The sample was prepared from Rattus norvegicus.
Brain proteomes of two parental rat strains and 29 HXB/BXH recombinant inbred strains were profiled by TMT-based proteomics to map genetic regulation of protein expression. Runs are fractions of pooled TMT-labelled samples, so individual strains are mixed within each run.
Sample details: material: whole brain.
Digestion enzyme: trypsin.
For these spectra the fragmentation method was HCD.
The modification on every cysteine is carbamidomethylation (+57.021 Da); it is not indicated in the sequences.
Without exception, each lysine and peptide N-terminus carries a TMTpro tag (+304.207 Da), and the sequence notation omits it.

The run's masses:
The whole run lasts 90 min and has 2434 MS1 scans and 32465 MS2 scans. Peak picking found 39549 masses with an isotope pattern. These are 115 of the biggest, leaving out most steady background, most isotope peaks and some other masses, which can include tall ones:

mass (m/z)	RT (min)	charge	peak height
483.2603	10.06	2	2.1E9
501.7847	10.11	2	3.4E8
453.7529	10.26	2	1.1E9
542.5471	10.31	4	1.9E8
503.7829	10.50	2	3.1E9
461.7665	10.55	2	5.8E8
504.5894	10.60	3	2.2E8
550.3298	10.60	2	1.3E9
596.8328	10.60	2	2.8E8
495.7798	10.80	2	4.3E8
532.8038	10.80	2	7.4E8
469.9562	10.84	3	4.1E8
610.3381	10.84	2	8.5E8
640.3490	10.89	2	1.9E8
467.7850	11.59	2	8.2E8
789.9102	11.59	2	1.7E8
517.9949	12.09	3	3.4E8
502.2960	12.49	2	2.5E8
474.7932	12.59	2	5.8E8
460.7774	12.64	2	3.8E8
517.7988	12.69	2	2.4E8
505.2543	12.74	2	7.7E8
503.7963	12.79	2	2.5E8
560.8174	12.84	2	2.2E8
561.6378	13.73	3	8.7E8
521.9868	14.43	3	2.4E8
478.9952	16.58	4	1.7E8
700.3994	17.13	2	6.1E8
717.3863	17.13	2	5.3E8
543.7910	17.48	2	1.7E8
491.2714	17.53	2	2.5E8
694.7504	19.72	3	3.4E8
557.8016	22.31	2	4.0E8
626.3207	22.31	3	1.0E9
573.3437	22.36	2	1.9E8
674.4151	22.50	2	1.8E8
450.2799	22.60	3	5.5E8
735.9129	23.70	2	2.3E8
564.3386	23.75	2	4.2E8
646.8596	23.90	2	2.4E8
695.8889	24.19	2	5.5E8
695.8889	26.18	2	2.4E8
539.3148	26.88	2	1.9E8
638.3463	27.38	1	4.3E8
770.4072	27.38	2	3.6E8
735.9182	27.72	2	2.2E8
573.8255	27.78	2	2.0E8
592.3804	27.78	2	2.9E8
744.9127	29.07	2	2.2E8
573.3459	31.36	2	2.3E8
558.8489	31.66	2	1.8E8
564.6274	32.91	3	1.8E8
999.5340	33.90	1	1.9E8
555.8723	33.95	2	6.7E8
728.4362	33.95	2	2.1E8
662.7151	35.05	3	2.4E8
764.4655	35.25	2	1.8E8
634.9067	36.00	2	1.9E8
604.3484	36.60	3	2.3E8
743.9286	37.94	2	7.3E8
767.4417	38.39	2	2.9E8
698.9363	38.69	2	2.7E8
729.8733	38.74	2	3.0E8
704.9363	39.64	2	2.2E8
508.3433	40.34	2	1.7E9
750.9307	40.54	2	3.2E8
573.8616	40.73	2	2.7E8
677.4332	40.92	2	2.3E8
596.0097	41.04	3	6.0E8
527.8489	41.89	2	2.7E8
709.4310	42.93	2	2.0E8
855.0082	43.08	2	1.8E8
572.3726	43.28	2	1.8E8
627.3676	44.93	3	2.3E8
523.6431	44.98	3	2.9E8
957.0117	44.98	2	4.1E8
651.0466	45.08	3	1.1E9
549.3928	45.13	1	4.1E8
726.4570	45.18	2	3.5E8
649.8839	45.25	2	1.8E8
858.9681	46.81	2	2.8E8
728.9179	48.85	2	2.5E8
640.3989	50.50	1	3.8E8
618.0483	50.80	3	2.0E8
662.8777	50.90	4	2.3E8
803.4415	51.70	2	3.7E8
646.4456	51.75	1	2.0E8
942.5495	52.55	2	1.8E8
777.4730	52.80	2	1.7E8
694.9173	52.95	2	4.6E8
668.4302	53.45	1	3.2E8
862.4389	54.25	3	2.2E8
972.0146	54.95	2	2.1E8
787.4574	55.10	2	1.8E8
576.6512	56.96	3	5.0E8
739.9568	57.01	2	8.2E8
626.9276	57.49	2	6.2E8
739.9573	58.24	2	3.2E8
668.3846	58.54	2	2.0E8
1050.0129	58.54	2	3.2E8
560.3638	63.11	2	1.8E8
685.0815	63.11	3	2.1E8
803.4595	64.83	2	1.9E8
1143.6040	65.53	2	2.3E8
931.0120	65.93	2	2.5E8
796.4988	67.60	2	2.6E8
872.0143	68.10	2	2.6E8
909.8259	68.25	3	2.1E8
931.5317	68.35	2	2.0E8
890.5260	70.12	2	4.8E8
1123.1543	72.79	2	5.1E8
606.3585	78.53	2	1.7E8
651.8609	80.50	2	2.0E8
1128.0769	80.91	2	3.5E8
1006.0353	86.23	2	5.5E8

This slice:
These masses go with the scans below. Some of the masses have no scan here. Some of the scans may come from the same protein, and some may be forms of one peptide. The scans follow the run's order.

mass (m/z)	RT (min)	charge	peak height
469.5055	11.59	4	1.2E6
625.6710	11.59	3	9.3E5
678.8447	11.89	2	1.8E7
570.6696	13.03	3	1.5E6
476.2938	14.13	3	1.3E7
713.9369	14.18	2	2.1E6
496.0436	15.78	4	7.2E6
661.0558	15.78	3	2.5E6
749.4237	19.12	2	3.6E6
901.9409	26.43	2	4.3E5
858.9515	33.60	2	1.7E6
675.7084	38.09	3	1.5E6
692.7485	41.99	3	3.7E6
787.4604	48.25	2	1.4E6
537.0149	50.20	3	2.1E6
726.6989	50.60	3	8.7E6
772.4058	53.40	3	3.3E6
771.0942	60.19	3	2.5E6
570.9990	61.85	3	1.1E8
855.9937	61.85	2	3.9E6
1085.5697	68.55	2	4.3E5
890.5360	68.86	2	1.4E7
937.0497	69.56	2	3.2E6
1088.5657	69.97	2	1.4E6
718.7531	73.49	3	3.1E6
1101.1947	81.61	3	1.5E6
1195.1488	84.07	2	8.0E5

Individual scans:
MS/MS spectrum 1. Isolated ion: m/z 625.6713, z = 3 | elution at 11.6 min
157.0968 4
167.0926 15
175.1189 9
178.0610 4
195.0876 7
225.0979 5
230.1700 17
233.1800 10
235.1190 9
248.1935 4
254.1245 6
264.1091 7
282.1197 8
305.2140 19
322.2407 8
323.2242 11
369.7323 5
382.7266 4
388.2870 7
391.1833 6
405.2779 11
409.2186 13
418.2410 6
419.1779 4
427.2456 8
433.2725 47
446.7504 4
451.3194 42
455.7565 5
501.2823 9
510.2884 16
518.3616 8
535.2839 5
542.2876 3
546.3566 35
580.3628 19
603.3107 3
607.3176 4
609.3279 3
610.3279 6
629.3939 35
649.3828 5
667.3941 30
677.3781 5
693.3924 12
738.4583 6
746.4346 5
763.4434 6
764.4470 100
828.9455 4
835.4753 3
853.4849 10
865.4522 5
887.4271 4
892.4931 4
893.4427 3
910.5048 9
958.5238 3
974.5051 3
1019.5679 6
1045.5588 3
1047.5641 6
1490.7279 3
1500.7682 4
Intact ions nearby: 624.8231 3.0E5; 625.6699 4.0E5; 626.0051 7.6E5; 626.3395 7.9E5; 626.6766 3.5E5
Likeliest peptide: QLM(+15.99)HSGHPSEK
Estimated probability: 99%
Protein: Spectrin beta chain (Sptbn1, A6JQC5)
Peak identities:
ion	m/z
internal GH-28	167.0926
internal GH	195.0876
internal HS	225.0979
internal HP	235.1190
internal HSG-18	264.1091
internal HSG	282.1197
whole tag	305.2140
y4^2+	382.7266
a1	405.2779
internal HSGH	419.1779
b1	433.2725
y1	451.3194
a2	518.3616
b2	546.3566
y2	580.3628
b3-64	629.3939
y3-18	649.3828
y3	667.3941
b3	693.3924
y4-18	746.4346
y4	764.4470
b5-64	853.4849
b6-64	910.5048
y6	958.5238
b6	974.5051
y7	1045.5588
b7-64	1047.5641

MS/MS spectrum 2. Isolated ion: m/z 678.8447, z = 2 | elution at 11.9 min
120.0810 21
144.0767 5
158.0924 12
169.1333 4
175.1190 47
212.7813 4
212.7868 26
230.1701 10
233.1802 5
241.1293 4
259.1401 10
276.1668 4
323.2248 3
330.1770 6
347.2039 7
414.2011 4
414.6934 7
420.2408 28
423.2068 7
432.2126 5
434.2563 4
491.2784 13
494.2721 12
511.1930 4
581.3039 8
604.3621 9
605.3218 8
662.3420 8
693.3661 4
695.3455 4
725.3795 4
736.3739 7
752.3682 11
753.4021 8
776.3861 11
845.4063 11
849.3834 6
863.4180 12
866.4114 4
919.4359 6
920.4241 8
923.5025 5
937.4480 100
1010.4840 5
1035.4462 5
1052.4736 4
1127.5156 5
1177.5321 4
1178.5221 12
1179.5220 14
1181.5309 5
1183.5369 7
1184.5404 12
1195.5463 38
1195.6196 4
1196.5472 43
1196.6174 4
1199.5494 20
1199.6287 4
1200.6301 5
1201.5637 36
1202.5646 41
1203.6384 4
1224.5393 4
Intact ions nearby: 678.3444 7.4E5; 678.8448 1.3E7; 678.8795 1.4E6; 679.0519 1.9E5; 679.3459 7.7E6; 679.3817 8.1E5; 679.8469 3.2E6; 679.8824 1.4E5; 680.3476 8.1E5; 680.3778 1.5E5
Likeliest peptide: DANGNSFATR
Estimated probability: 99%
Protein: Small ribosomal subunit protein eS4 (Rps4x, P62703)
Peak identities:
ion	m/z
F immonium	120.0810
y1-17	158.0924
y1	175.1190
y2-17	259.1401
y2	276.1668
y3-17	330.1770
y3	347.2039
b1	420.2408
b2	491.2784
y4	494.2721
y5	581.3039
b3	605.3218
b4	662.3420
y6	695.3455
y7	752.3682
b5	776.3861
b6-18	845.4063
y8-17	849.3834
b6	863.4180
y8	866.4114
y9-18	919.4359
y9-17	920.4241
y9	937.4480
b7	1010.4840

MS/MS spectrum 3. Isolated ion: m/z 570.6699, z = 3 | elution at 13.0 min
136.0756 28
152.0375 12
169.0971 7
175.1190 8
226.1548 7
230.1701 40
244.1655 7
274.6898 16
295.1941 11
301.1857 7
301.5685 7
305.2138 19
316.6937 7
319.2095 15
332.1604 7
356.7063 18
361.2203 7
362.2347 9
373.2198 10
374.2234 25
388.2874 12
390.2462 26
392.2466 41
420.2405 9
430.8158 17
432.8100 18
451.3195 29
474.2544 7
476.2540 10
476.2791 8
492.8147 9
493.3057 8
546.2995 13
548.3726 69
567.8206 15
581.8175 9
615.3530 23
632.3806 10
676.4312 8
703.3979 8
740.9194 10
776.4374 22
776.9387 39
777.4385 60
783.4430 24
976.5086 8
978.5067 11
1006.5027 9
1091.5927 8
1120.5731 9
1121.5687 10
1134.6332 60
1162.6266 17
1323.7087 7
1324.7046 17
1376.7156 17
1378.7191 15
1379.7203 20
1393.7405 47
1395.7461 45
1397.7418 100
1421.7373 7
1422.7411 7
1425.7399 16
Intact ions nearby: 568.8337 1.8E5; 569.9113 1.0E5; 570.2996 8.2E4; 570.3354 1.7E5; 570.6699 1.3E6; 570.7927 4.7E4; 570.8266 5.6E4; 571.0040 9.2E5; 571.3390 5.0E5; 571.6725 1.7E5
Likeliest peptide: GNRPAYAGAPK
Estimated probability: 99%
Protein: Lupus La protein homolog (Ssb, P38656)
Peak identities:
ion	m/z
Y immonium	136.0756
y2^2+	274.6898
whole tag	305.2138
b3^2+	316.6937
internal PAY	332.1604
b4-17^2+	356.7063
b1	362.2347
y1	451.3195
b2	476.2791
b8^2+	546.2995
y2	548.3726
b9^2+	581.8175
b3-17	615.3530
b3	632.3806
y4	676.4312
b5-17	783.4430
b8	1091.5927
a9	1134.6332
b9	1162.6266

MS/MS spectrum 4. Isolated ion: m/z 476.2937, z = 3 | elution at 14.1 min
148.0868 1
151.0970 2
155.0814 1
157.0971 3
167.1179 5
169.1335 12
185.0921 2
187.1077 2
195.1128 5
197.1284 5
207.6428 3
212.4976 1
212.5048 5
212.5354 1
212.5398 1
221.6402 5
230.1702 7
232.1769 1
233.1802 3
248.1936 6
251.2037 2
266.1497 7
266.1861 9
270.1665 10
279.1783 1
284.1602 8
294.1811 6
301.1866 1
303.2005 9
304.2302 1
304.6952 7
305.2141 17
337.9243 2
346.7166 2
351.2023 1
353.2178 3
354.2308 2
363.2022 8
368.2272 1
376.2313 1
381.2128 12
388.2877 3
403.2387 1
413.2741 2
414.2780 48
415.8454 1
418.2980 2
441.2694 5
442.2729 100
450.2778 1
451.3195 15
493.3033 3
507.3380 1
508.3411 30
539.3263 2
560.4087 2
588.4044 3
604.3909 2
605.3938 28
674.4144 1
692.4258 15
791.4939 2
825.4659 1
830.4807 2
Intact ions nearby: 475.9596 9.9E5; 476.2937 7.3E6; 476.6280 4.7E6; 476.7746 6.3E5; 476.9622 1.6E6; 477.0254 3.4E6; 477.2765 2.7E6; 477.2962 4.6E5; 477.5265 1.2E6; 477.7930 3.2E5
Likeliest peptide: HPPVSPGK
Estimated probability: 99%
Protein: Ankyrin 2 (Ank2, A0A0G2KAS9)
Peak identities:
ion	m/z
internal PG	155.0814
internal SP-28	157.0971
internal PP-28	167.1179
internal PV-28	169.1335
internal SP	185.0921
internal VS	187.1077
internal PP	195.1128
internal PV	197.1284
b1^2+	221.6402
internal PVS-18	266.1497
b2^2+	270.1665
internal PVS	284.1602
internal PPV	294.1811
y3^2+	303.2005
whole tag	305.2141
y4^2+	346.7166
b4^2+	368.2272
internal PPVS	381.2128
a1	414.2780
b1	442.2729
y1	451.3195
y7^2+	493.3033
y2	508.3411
b2	539.3263
y3	605.3938
y4-18	674.4144
y4	692.4258
y5	791.4939

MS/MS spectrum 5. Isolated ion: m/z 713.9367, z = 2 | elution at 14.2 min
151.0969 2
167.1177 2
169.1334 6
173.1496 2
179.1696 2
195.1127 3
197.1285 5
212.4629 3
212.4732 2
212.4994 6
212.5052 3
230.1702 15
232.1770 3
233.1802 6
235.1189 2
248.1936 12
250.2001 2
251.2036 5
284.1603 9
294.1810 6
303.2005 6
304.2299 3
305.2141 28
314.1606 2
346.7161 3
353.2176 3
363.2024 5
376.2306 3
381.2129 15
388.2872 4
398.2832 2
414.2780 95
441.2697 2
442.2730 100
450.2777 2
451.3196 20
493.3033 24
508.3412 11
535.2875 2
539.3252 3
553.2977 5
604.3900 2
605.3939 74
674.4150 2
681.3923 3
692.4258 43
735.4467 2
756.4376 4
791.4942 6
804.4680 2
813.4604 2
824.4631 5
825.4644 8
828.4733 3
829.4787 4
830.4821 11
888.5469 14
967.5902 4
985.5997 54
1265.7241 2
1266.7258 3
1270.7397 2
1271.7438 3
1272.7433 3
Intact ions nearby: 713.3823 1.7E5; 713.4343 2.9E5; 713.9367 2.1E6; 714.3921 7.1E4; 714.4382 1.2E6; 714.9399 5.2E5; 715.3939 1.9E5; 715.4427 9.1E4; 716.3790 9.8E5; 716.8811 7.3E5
Same neutral mass as scan 4, in a different charge state and at about the same time. Recurring here: scan 4's b2, y1, y2, y3, y4, y4^2+, y5 and y7^2+.
Likeliest peptide: HPPVSPGK
Estimated probability: 99%
Protein: Ankyrin 2 (Ank2, A0A0G2KAS9)
Peak identities:
ion	m/z
internal PP-28	167.1177
internal PV-28	169.1334
internal PP	195.1127
internal PV	197.1285
internal PVS	284.1603
internal PPV	294.1810
whole tag	305.2141
y4^2+	346.7161
internal PPVS	381.2129
a1	414.2780
b1	442.2730
y1	451.3196
y7^2+	493.3033
y2	508.3412
internal PPVSPG	535.2875
b2	539.3252
y3	605.3939
y4-18	674.4150
y4	692.4258
b4	735.4467
y5	791.4942
b5-18	804.4680
y6	888.5469
y7-18	967.5902
y7	985.5997

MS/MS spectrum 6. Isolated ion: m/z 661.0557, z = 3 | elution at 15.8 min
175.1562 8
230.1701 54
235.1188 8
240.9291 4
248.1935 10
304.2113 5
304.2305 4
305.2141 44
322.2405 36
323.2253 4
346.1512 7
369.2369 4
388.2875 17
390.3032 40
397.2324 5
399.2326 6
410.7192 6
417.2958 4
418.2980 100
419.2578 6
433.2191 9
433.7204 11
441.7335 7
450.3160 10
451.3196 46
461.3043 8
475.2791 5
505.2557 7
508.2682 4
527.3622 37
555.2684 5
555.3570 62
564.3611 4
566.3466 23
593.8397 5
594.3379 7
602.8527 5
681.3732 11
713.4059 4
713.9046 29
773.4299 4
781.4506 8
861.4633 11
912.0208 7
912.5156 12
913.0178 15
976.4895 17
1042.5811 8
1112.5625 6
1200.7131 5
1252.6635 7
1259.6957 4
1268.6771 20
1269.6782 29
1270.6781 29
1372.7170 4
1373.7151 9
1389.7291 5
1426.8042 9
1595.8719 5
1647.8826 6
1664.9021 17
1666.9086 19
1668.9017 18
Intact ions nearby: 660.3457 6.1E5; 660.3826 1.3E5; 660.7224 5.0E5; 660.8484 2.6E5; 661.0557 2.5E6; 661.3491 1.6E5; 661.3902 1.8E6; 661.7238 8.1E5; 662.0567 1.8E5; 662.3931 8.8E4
Likeliest peptide: LHPESKDDK
Estimated probability: 99%
Protein: T-complex protein 1 subunit alpha (Tcp1, P28480)
Peak identities:
ion	m/z
whole tag	305.2141
a1	390.3032
b1	418.2980
y1	451.3196
a2	527.3622
b2	555.3570
y2	566.3466
y3	681.3732
y7^2+	713.9046
y8-18^2+	773.4299
b4	781.4506
internal PESKD	861.4633
internal PESKDD	976.4895
y5	1200.7131
y7	1426.8042

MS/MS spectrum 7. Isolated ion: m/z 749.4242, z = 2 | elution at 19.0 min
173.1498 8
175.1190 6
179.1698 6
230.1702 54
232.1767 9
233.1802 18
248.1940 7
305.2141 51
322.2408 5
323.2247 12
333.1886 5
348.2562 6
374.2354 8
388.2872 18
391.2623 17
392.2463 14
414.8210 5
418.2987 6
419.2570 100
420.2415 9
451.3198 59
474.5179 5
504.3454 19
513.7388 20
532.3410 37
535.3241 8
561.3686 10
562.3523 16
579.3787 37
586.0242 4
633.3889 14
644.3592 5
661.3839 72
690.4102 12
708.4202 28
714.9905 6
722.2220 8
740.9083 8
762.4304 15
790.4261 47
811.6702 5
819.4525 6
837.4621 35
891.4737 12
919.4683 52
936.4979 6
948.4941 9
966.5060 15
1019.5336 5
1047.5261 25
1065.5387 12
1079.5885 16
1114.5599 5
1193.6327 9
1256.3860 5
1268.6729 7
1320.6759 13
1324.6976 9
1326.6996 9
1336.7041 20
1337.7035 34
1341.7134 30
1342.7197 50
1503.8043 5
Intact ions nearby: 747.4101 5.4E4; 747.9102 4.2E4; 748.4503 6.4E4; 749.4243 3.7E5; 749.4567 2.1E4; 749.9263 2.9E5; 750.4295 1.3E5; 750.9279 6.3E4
Likeliest peptide: NLEEEQK
Estimated probability: 99%
Protein: Kalirin (Kalrn, P97924)
Peak identities:
ion	m/z
whole tag	305.2141
a1	391.2623
b1	419.2570
y1	451.3198
a2	504.3454
b2	532.3410
y2-18	561.3686
y2-17	562.3523
y2	579.3787
a3	633.3889
b3-17	644.3592
b3	661.3839
y3-18	690.4102
y3	708.4202
prec-17^2+	740.9083
a4	762.4304
b4	790.4261
y4-18	819.4525
y4	837.4621
a5	891.4737
b5	919.4683
y5-18	948.4941
y5	966.5060
a6	1019.5336
b6	1047.5261
y6	1079.5885

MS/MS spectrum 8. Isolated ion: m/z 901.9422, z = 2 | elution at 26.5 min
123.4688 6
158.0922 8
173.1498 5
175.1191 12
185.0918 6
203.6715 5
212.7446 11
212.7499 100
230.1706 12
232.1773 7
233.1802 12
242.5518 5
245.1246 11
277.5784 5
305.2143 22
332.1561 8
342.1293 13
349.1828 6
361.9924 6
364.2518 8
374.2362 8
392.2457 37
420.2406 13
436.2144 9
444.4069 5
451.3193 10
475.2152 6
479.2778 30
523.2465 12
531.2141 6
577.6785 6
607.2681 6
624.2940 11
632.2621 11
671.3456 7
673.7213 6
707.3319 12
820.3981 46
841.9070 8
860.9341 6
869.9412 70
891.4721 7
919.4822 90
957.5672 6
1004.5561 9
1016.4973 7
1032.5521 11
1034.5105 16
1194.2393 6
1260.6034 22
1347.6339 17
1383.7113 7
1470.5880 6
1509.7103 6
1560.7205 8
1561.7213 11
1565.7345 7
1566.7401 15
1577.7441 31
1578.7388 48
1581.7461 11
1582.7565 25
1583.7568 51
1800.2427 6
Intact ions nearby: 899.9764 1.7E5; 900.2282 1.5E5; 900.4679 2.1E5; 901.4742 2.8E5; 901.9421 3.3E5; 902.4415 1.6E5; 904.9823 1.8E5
Likeliest peptide: SSPEDVIM(+15.99)TSSSSR
Estimated probability: 99%
Protein: Ankyrin 2 (Ank2, A0A0G2KAS9)
Peak identities:
ion	m/z
y1-17	158.0922
y1	175.1191
y2-17	245.1246
whole tag	305.2143
y3-17	332.1561
internal PED	342.1293
y3	349.1828
a1	364.2518
b1	392.2457
y4	436.2144
b2	479.2778
y5	523.2465
y6-17	607.2681
y6	624.2940
y7-64	707.3319
b5	820.3981
prec-64^2+	869.9412
y9-64	919.4822
a7	1004.5561
b7	1032.5521
y10-64	1034.5105
y12-64	1260.6034
y13-64	1347.6339

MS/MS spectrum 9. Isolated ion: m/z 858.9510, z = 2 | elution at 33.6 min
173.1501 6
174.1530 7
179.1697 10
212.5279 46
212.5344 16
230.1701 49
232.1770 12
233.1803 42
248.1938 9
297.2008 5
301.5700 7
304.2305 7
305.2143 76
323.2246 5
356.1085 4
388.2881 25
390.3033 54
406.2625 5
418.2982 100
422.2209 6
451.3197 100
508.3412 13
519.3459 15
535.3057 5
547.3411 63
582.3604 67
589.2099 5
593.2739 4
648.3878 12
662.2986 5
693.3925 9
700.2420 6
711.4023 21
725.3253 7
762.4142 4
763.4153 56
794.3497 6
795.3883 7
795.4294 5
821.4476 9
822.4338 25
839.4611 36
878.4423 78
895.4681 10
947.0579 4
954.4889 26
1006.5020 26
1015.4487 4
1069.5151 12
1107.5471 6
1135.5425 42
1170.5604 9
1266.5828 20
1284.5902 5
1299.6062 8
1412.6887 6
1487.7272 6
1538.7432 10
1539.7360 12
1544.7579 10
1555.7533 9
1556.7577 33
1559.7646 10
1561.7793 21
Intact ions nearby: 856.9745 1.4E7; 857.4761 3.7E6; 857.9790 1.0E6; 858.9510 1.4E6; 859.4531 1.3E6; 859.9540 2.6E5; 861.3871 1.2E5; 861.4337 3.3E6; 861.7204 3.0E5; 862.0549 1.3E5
Likeliest peptide: LETDDQEMK
Estimated probability: 99%
Protein: Calcium/calmodulin-dependent protein kinase type IV (Camk4, P13234)
Peak identities:
ion	m/z
whole tag	305.2143
a1	390.3033
b1	418.2982
y1	451.3197
a2	519.3459
b2	547.3411
y2	582.3604
b3	648.3878
y3-18	693.3925
y3	711.4023
b4	763.4153
y4-18	821.4476
y4-17	822.4338
y4	839.4611
b5	878.4423
y5	954.4889
b6	1006.5020
y6	1069.5151
a7	1107.5471
b7	1135.5425
y7	1170.5604
b8	1266.5828
y8	1299.6062

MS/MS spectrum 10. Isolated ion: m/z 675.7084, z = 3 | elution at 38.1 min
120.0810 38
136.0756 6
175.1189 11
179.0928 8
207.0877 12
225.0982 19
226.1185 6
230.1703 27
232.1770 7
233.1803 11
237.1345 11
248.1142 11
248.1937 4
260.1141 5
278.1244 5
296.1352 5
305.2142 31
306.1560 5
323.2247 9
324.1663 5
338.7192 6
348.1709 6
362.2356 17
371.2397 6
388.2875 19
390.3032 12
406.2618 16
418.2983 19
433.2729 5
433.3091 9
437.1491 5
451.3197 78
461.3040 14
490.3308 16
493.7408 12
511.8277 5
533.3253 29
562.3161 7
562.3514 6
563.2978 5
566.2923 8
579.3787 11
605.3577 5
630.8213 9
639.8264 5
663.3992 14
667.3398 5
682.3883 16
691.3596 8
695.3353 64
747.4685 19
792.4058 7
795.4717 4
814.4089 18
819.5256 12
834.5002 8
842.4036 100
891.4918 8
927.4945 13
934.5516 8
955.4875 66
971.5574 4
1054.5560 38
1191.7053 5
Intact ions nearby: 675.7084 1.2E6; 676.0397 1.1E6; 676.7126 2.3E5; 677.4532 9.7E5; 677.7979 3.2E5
Likeliest peptide: TCEFIVHSAPQK
Estimated probability: 99%
Protein: Vacuolar protein sorting-associated protein 26C (Vps26c, A0A8I6A9V7)
Peak identities:
ion	m/z
F immonium	120.0810
internal HS-18	207.0877
internal HS	225.0982
internal PQ	226.1185
internal VH	237.1345
internal HSA-18	278.1244
internal HSA	296.1352
whole tag	305.2142
internal VHS-18	306.1560
internal VHS	324.1663
y3^2+	338.7192
b1	406.2618
y1-18	433.3091
internal CEF	437.1491
y1	451.3197
y2-17	562.3514
b2	566.2923
y2	579.3787
b8-18^2+	630.8213
b8^2+	639.8264
a3	667.3398
b3	695.3353
y4	747.4685
a4	814.4089
y5	834.5002
b4	842.4036
a5	927.4945
b5	955.4875
y6	971.5574
b6	1054.5560

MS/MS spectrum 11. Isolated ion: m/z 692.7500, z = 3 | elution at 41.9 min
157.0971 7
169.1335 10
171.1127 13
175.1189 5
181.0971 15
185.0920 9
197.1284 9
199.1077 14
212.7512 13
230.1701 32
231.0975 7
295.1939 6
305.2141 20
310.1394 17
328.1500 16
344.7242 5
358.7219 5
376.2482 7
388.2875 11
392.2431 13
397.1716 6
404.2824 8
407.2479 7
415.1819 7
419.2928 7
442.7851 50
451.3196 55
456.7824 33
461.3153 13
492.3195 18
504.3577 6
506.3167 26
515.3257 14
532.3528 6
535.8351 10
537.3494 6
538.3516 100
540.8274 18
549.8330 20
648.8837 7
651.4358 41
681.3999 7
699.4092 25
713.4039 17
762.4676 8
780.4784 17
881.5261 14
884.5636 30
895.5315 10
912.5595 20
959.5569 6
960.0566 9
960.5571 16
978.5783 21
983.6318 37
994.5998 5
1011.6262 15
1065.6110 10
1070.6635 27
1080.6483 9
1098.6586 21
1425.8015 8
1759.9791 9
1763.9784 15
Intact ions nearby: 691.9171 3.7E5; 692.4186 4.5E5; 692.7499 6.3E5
Likeliest peptide: RAPSPVVSPTELSK
Estimated probability: 99%
Protein: Isoform 7 of SH3 and multiple ankyrin repeat domains protein 2 (Shank2, Q9QX74-7) (or a close relative)
Peak identities:
ion	m/z
internal PS-28	157.0971
internal PV-28	169.1335
internal PT-28	171.1127
internal PT-18	181.0971
internal PS	185.0920
internal PV	197.1284
internal PT	199.1077
internal TE	231.0975
whole tag	305.2141
internal PTE-18	310.1394
internal PTE	328.1500
b4^2+	358.7219
b5^2+	407.2479
internal SPTE	415.1819
y1	451.3196
b6^2+	456.7824
b1	461.3153
a2	504.3577
b7^2+	506.3167
b2-17	515.3257
b2	532.3528
y2	538.3516
b8-18^2+	540.8274
b8^2+	549.8330
b10^2+	648.8837
y3	651.4358
b4-17	699.4092
b11^2+	713.4039
y4-18	762.4676
y4	780.4784
y5	881.5261
a6	884.5636
b6-17	895.5315
b6	912.5595
y6	978.5783
a7	983.6318
b7-17	994.5998
b7	1011.6262
y7	1065.6110
a8	1070.6635
b8-18	1080.6483
b8	1098.6586
b11	1425.8015

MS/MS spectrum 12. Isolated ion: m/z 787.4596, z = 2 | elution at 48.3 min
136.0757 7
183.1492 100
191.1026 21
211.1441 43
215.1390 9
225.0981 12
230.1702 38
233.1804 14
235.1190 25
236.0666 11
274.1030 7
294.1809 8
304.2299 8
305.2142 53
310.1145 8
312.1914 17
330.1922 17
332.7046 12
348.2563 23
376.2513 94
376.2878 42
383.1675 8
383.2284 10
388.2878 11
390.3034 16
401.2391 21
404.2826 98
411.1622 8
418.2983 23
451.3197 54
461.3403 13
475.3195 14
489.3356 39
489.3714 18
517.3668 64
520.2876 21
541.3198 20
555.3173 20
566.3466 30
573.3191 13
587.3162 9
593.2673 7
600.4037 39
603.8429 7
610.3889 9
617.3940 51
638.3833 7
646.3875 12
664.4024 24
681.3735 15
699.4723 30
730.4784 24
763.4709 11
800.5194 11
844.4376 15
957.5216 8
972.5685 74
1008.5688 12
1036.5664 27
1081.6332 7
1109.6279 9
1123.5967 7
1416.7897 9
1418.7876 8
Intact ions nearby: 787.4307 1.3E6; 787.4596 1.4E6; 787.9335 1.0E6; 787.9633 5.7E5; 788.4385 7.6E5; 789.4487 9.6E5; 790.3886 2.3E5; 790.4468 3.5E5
Likeliest peptide: AIQLYDDK
Estimated probability: 99%
Protein: ubiquitinyl hydrolase 1 (Otulin, B0BMY6)
Peak identities:
ion	m/z
Y immonium	136.0757
whole tag	305.2142
a1	348.2563
b1	376.2513
y1	451.3197
a2	461.3403
b2	489.3356
y2	566.3466
b3	617.3940
y3	681.3735
b4	730.4784
y4	844.4376
y5	957.5216
b6	1008.5688
b7	1123.5967

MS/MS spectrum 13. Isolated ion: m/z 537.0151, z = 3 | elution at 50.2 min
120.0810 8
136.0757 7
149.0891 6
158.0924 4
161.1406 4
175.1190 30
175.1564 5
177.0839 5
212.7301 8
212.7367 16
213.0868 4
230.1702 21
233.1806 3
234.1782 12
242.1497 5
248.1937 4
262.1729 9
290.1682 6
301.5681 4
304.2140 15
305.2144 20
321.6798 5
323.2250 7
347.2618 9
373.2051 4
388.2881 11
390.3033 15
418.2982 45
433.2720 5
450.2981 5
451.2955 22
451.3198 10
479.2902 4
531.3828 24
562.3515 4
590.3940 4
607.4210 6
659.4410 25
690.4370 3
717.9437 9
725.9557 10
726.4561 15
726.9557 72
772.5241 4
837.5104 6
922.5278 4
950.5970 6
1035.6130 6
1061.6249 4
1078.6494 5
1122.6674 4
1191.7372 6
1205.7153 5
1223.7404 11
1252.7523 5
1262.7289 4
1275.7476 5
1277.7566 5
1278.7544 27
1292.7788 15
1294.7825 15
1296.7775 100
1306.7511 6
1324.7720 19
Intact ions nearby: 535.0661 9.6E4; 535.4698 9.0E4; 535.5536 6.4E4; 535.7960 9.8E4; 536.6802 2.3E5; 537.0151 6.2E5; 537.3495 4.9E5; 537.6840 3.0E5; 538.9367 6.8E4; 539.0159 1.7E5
Likeliest peptide: LLQLTEKR
Estimated probability: 99%
Protein: Spectrin beta chain (Sptbn1, A6JQC5)
Peak identities:
ion	m/z
y1-17	158.0924
y1	175.1190
y2^2+	304.2140
whole tag	305.2144
a1	390.3033
b1	418.2982
b2	531.3828
y2-17	590.3940
y2	607.4210
b3	659.4410
b4	772.5241
y4	837.5104
y5	950.5970
y6-17	1061.6249
y6	1078.6494
y7	1191.7372

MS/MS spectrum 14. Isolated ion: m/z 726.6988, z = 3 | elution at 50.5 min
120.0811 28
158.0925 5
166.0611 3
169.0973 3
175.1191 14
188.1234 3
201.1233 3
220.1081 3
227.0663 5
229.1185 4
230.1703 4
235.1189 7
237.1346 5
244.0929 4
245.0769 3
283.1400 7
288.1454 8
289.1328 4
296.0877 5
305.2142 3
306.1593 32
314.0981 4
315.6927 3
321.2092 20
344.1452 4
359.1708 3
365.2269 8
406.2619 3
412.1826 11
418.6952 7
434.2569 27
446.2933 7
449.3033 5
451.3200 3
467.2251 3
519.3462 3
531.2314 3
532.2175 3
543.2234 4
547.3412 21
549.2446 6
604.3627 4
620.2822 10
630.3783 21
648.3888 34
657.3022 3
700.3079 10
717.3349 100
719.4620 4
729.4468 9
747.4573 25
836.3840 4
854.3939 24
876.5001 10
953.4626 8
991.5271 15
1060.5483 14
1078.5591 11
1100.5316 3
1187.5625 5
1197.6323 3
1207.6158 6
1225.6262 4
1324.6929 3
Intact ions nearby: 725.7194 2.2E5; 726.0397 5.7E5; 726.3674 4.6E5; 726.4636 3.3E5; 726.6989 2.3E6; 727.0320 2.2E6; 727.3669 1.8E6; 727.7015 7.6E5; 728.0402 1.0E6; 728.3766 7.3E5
Likeliest peptide: EITVEDSFVHPANEMR
Estimated probability: 99%
Protein: Leucine-rich repeat-containing protein 7 (Lrrc7, P70587)
Peak identities:
ion	m/z
F immonium	120.0811
y1-17	158.0925
internal PA	169.0973
y1	175.1191
internal TV	201.1233
internal ED-18	227.0663
internal VE	229.1185
internal HP	235.1189
internal VH	237.1346
internal NE	244.0929
internal ED	245.0769
internal PAN	283.1400
y2-17	289.1328
whole tag	305.2142
y2	306.1593
internal VED	344.1452
y6^2+	359.1708
a1	406.2619
internal PANE	412.1826
y7-18^2+	418.6952
b1	434.2569
a2	519.3462
y4-18	531.2314
y4-17	532.2175
internal PANEM	543.2234
b2	547.3412
y4	549.2446
y5	620.2822
b3-18	630.3783
b3	648.3888
y6-17	700.3079
y6	717.3349
a4	719.4620
b4-18	729.4468
b4	747.4573
y7-18	836.3840
y7	854.3939
b5	876.5001
y8	953.4626
b6	991.5271
b7-18	1060.5483
b7	1078.5591
y9	1100.5316
y10	1187.5625
a8	1197.6323
b8-18	1207.6158
b8	1225.6262
b9	1324.6929

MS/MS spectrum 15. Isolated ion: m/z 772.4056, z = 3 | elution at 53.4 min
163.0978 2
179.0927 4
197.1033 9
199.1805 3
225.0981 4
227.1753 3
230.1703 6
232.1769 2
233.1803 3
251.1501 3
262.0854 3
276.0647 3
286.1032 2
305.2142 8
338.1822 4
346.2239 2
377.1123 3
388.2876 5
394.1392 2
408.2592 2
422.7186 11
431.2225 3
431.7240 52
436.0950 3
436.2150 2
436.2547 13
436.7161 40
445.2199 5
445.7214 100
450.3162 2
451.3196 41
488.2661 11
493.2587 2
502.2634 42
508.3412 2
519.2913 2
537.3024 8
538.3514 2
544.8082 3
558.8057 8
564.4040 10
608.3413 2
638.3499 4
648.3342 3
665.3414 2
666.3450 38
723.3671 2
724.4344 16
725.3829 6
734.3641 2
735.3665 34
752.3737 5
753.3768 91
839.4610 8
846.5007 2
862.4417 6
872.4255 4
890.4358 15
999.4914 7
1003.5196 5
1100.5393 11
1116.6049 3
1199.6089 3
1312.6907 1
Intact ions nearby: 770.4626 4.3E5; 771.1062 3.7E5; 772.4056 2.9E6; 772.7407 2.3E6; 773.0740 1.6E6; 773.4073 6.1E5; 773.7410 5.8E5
Likeliest peptide: MTESHLLVTCDCLK
Estimated probability: 99%
Protein: Adaptor protein, phosphotyrosine interacting with PH domain and leucine zipper 1 (Appl1, A0ABK0M7T7)
Peak identities:
ion	m/z
internal SH-28	197.1033
internal LL-28	199.1805
internal SH	225.0981
internal LL	227.1753
internal HL	251.1501
internal TC	262.0854
internal CD	276.0647
whole tag	305.2142
internal SHL	338.1822
internal TCD	377.1123
a1	408.2592
internal CDC	436.0950
b1	436.2547
b5-18^2+	436.7161
b5^2+	445.7214
y1	451.3196
b6-18^2+	493.2587
b6^2+	502.2634
b2-18	519.2913
b2	537.3024
b7^2+	558.8057
y2	564.4040
b8^2+	608.3413
a3	638.3499
b3-18	648.3342
b3	666.3450
y3	724.4344
a4	725.3829
b4-18	735.3665
b4	753.3768
y4	839.4610
a5	862.4417
b5-18	872.4255
b5	890.4358
y5	999.4914
b6	1003.5196
y6	1100.5393
b7	1116.6049
y7	1199.6089
y8	1312.6907

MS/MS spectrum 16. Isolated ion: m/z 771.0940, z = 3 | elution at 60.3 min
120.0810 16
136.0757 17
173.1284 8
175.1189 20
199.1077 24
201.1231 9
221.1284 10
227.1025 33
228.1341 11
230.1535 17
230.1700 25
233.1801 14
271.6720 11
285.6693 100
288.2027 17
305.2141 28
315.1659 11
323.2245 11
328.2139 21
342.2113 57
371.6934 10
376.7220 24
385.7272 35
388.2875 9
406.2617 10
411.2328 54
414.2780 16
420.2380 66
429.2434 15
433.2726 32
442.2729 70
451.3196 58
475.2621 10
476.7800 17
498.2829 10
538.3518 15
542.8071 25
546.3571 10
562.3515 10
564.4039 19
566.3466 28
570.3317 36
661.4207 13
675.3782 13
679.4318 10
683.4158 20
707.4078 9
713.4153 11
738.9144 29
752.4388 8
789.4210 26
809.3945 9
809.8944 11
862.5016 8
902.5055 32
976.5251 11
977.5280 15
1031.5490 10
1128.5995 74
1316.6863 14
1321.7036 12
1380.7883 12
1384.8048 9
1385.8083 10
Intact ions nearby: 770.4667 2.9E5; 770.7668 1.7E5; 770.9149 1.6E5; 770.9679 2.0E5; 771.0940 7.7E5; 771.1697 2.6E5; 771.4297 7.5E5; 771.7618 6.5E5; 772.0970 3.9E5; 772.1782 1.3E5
Likeliest peptide: HQLSSLNVPELNSINVSR
Estimated probability: 99%
Protein: RAN binding protein 9 (Ranbp9, A0A8I5Y176)
Peak identities:
ion	m/z
internal LS-28	173.1284
y1	175.1189
internal PE-28	199.1077
internal LS	201.1231
internal PE	227.1025
internal LN	228.1341
b2^2+	285.6693
whole tag	305.2141
internal SLN	315.1659
b3^2+	342.2113
b4-18^2+	376.7220
b4^2+	385.7272
a1	414.2780
b5-18^2+	420.2380
b5^2+	429.2434
b1	442.2729
y4	475.2621
b6-18^2+	476.7800
b7^2+	542.8071
b2	570.3317
y6	675.3782
b3	683.4158
b4-18	752.4388
y7	789.4210
y8	902.5055
y9	1031.5490
y10	1128.5995

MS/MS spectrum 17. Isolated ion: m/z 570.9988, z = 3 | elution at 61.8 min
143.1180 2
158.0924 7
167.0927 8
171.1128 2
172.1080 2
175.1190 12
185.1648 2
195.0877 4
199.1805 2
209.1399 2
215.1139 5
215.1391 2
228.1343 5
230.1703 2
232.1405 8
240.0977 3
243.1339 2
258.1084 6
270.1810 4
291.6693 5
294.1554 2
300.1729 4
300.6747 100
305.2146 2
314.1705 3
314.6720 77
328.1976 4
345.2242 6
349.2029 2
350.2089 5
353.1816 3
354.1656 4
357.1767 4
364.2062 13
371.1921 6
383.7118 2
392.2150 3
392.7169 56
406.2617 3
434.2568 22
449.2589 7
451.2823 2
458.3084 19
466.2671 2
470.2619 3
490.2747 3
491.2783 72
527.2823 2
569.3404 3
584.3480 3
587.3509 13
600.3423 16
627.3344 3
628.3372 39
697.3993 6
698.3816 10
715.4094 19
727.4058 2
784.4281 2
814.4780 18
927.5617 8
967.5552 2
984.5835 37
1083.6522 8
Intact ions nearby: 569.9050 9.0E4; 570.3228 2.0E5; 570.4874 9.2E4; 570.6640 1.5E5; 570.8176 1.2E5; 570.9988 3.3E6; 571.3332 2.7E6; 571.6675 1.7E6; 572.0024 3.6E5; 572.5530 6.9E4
Likeliest peptide: EGHVGLVQELLGR
Estimated probability: 99%
Protein: Ankyrin 2 (Ank2, A0A0G2KAS9)
Peak identities:
ion	m/z
internal GL-28	143.1180
y1-17	158.0924
internal GH-28	167.0927
internal GL	171.1128
y1	175.1190
internal GH	195.0877
y2-17	215.1139
internal EL-28	215.1391
internal VQ	228.1343
y2	232.1405
internal QE-18	240.0977
internal EL	243.1339
internal QE	258.1084
internal VGL	270.1810
internal GHV	294.1554
whole tag	305.2146
b3^2+	314.6720
y3-17	328.1976
y3	345.2242
y6-18^2+	349.2029
internal QEL-18	353.1816
internal VQE	357.1767
b4^2+	364.2062
internal QEL	371.1921
b5-18^2+	383.7118
b5^2+	392.7169
a1	406.2617
b1	434.2568
b6^2+	449.2589
y4	458.3084
internal LVQE	470.2619
b2	491.2783
y5-18	569.3404
y5	587.3509
a3	600.3423
b3	628.3372
y6-18	697.3993
y6-17	698.3816
y6	715.4094
b4	727.4058
b5	784.4281
y7	814.4780
y8	927.5617
y9-17	967.5552
y9	984.5835
y10	1083.6522

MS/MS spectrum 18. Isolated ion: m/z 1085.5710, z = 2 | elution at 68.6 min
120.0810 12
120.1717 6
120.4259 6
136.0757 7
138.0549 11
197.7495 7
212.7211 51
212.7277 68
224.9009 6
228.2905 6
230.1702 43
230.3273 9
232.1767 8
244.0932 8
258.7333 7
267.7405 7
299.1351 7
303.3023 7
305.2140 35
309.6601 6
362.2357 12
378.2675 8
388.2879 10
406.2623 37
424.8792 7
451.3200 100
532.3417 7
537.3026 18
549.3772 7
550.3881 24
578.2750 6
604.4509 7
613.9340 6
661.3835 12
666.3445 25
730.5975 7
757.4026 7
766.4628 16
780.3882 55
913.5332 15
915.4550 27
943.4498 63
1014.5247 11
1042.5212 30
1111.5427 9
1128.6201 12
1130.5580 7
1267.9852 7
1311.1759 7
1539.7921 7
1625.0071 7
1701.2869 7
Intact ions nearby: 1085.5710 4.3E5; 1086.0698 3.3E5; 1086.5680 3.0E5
Likeliest peptide: TMENYVSQFSEVK
Estimated probability: 99%
Protein: Bridging integrator 2 (Bin2, Q68FR2)
Peak identities:
ion	m/z
F immonium	120.0810
Y immonium	136.0757
internal EN	244.0932
whole tag	305.2140
a1	378.2675
b1	406.2623
y1	451.3200
b2	537.3026
y2	550.3881
b3	666.3445
y4	766.4628
b4	780.3882
y5	913.5332
a5	915.4550
b5	943.4498
a6	1014.5247
b6	1042.5212
b7-18	1111.5427
y7	1128.6201

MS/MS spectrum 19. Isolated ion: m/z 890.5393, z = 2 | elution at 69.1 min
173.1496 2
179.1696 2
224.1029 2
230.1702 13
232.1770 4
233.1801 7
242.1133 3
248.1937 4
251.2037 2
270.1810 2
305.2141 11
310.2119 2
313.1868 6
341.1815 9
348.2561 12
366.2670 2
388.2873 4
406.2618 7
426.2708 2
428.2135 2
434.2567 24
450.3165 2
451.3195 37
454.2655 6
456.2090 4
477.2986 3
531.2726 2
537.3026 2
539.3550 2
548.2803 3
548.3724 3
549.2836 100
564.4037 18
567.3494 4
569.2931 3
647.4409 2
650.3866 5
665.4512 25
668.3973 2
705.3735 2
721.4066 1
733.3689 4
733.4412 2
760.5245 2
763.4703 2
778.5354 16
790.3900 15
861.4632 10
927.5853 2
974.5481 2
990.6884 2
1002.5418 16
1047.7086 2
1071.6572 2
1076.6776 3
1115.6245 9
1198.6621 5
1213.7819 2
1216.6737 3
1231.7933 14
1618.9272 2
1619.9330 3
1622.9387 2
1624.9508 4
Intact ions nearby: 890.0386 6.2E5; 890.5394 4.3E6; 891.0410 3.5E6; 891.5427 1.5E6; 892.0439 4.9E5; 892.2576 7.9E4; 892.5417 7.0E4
Likeliest peptide: EDPSGVILTLK
Estimated probability: 99%
Protein: Connector enhancer of kinase suppressor of ras 2 (Cnksr2, Q9Z1T4)
Peak identities:
ion	m/z
internal PSG-18	224.1029
internal PSG	242.1133
internal GVI	270.1810
whole tag	305.2141
internal PSGV	341.1815
a1	406.2618
b1	434.2567
y1	451.3195
internal PSGVI	454.2655
b2-18	531.2726
b2	549.2836
y2	564.4037
internal PSGVIL	567.3494
y3-18	647.4409
y3	665.4512
a4	705.3735
b4	733.3689
y4-18	760.5245
y4	778.5354
b5	790.3900
a7	974.5481
y6	990.6884
b7	1002.5418
y7	1047.7086
b8	1115.6245
b9-18	1198.6621
y9-18	1213.7819
b9	1216.6737
y9	1231.7933

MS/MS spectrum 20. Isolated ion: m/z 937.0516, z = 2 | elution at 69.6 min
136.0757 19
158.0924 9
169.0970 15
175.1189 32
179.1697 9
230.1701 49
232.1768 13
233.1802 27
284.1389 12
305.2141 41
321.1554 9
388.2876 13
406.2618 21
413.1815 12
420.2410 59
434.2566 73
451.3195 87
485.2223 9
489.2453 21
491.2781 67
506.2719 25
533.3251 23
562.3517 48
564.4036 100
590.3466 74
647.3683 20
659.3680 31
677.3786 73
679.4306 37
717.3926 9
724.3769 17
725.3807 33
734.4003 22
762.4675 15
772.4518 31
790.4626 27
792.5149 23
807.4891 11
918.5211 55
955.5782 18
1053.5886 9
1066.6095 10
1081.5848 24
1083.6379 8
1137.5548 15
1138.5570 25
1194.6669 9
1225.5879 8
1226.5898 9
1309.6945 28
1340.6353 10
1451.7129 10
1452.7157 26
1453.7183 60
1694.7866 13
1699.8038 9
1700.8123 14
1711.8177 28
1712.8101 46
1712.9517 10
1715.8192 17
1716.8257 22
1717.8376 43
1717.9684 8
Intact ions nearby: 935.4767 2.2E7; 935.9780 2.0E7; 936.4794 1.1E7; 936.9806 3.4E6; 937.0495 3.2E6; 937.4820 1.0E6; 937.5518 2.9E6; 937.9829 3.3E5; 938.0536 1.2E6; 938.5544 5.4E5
Likeliest peptide: EGVSIQYLDLK
Estimated probability: 99%
Protein: Nuclear pore complex protein Nup133 (Nup133, D3Z8B2)
Peak identities:
ion	m/z
Y immonium	136.0757
whole tag	305.2141
a1	406.2618
b1	434.2566
y1	451.3195
b2	491.2781
a3	562.3517
y2	564.4036
b3	590.3466
b4-18	659.3680
b4	677.3786
y3	679.4306
a5	762.4675
b5-18	772.4518
b5	790.4626
y4	792.5149
b6	918.5211
y5	955.5782
a7	1053.5886
y6-17	1066.6095
b7	1081.5848
y6	1083.6379
b8	1194.6669
b9	1309.6945

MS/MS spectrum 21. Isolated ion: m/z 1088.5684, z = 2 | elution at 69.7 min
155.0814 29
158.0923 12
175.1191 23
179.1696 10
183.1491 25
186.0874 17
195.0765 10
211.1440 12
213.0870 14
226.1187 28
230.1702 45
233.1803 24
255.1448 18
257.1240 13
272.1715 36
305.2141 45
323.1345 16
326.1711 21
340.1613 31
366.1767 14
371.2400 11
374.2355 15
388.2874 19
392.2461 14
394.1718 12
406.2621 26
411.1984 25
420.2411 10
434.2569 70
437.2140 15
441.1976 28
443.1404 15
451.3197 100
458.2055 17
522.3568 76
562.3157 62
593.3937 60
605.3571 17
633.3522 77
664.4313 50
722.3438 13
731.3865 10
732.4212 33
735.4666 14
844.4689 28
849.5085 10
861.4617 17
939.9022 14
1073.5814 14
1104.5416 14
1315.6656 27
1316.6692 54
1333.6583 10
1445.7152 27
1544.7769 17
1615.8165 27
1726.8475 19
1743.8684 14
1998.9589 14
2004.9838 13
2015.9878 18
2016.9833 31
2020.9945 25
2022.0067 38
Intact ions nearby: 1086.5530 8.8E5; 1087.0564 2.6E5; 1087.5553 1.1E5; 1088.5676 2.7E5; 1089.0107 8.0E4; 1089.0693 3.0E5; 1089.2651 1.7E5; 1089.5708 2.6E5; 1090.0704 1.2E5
Likeliest peptide: EQAVEGGEVELSCLVPR
Estimated probability: 99%
Protein: Cell adhesion molecule 4 (Cadm4, Q1WIM1)
Peak identities:
ion	m/z
y1-17	158.0923
y1	175.1191
y2-17	255.1448
y2	272.1715
whole tag	305.2141
y3	371.2400
a1	406.2621
b1	434.2569
b2	562.3157
a3	605.3571
b3	633.3522
y6	731.3865
b4	732.4212
y7	844.4689
b5	861.4617
b8	1104.5416
y12	1315.6656

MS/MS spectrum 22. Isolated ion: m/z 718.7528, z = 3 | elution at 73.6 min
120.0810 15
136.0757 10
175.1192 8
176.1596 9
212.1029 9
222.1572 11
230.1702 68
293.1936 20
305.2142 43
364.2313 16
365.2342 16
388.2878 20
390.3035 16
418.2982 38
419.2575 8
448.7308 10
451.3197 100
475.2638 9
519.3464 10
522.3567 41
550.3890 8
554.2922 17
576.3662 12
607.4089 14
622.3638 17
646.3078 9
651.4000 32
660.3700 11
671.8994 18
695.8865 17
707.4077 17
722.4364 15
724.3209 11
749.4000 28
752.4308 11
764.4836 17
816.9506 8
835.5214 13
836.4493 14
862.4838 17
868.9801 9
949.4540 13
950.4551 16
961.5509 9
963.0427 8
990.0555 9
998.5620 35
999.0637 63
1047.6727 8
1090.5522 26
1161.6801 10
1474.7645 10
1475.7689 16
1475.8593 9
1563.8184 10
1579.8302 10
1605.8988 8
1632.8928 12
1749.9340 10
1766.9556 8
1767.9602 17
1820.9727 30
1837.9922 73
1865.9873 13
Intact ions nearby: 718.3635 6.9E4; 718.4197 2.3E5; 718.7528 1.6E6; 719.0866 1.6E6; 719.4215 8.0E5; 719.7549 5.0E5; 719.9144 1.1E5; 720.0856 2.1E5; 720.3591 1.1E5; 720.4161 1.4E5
Likeliest peptide: LTGMERDLVAIEAK
Estimated probability: 99%
Protein: Spectrin beta chain (Sptbn1, A6JQC5)
Peak identities:
ion	m/z
whole tag	305.2142
a1	390.3035
b1	418.2982
y1	451.3197
b2	519.3464
y2	522.3567
b7^2+	554.2922
b3	576.3662
y3	651.4000
b9^2+	660.3700
b10^2+	695.8865
b4	707.4077
b11^2+	752.4308
y4	764.4836
b12^2+	816.9506
y5	835.5214
b5	836.4493
y13^2+	868.9801
y7	1047.6727
b7-17	1090.5522
b12	1632.8928

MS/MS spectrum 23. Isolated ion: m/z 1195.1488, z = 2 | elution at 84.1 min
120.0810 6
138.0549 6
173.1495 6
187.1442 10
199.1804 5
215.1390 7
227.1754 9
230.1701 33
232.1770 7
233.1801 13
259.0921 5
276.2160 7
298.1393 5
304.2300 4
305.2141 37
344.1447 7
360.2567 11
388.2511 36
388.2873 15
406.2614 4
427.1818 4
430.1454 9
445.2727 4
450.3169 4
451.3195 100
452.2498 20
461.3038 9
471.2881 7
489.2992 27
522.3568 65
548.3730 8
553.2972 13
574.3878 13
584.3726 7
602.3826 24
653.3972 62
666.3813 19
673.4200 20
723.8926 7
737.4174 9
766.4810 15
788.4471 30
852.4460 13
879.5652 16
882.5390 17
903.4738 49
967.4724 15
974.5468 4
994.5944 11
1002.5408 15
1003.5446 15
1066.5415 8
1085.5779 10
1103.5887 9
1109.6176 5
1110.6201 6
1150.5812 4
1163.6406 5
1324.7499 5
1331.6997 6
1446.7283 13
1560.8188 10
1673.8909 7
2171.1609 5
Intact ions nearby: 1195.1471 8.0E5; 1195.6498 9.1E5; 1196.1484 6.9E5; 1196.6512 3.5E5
Likeliest peptide: M(+15.99)TLADDVTLDDLIMAK
Estimated probability: 99%
Protein: 26S proteasome regulatory subunit 4 (Psmc1, P62193)
Peak identities:
ion	m/z
whole tag	305.2141
internal LDD	344.1447
y1	451.3195
b1	452.2498
b2-64	489.2992
y2	522.3568
b2	553.2972
b3-64	602.3826
y3	653.3972
b3	666.3813
b4-64	673.4200
b4	737.4174
y4	766.4810
b5-64	788.4471
b5	852.4460
y5	879.5652
b6-64	903.4738
b6	967.4724
y6	994.5944
b7-64	1002.5408
b7-64 isotope	1003.5446
b7	1066.5415
b8-64	1103.5887
y7	1109.6176
y7 isotope	1110.6201
b10-64	1331.6997
b11-64	1446.7283

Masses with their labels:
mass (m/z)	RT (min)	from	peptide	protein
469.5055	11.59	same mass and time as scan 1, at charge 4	QLM(+15.99)HSGHPSEK	Sptbn1
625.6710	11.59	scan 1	QLM(+15.99)HSGHPSEK	Sptbn1
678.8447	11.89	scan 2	DANGNSFATR	Rps4x
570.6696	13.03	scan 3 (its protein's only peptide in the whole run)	GNRPAYAGAPK	Ssb (rests on one peptide)
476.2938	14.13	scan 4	HPPVSPGK	Ank2
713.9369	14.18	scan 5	HPPVSPGK	Ank2
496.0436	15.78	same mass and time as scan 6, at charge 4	LHPESKDDK	Tcp1
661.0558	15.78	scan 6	LHPESKDDK	Tcp1
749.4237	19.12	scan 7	NLEEEQK	Kalrn
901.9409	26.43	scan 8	SSPEDVIM(+15.99)TSSSSR	Ank2
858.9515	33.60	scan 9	LETDDQEMK	Camk4
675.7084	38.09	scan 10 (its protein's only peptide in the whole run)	TCEFIVHSAPQK	Vps26c (rests on one peptide)
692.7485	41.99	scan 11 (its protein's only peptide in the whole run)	RAPSPVVSPTELSK	Shank2 (or a close relative) (rests on one peptide)
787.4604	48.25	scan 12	AIQLYDDK	Otulin
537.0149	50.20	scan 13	LLQLTEKR	Sptbn1
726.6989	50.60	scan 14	EITVEDSFVHPANEMR	Lrrc7
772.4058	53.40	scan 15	MTESHLLVTCDCLK	Appl1
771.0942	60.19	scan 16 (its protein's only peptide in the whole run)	HQLSSLNVPELNSINVSR	Ranbp9 (rests on one peptide)
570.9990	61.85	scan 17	EGHVGLVQELLGR	Ank2
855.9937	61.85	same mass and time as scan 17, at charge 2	EGHVGLVQELLGR	Ank2
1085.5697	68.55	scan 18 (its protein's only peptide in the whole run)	TMENYVSQFSEVK	Bin2 (rests on one peptide)
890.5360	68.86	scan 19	EDPSGVILTLK	Cnksr2
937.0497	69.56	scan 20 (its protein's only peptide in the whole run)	EGVSIQYLDLK	Nup133 (rests on one peptide)
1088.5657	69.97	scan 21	EQAVEGGEVELSCLVPR	Cadm4
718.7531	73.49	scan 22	LTGMERDLVAIEAK	Sptbn1
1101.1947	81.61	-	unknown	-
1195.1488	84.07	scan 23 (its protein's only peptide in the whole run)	M(+15.99)TLADDVTLDDLIMAK	Psmc1 (rests on one peptide)

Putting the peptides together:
- Scans 1, 13 and 22: 3 peptides of Spectrin beta chain (Sptbn1, A6JQC5). These scans cover residues 914-924, 998-1011 and 1992-1999 of its 2363 residues.
- Scans 4, 5, 8 and 17: 3 peptides of Ankyrin 2 (Ank2, A0A0G2KAS9). These scans cover residues 89-101, 1933-1940 and 2977-2990 of its 4013 residues.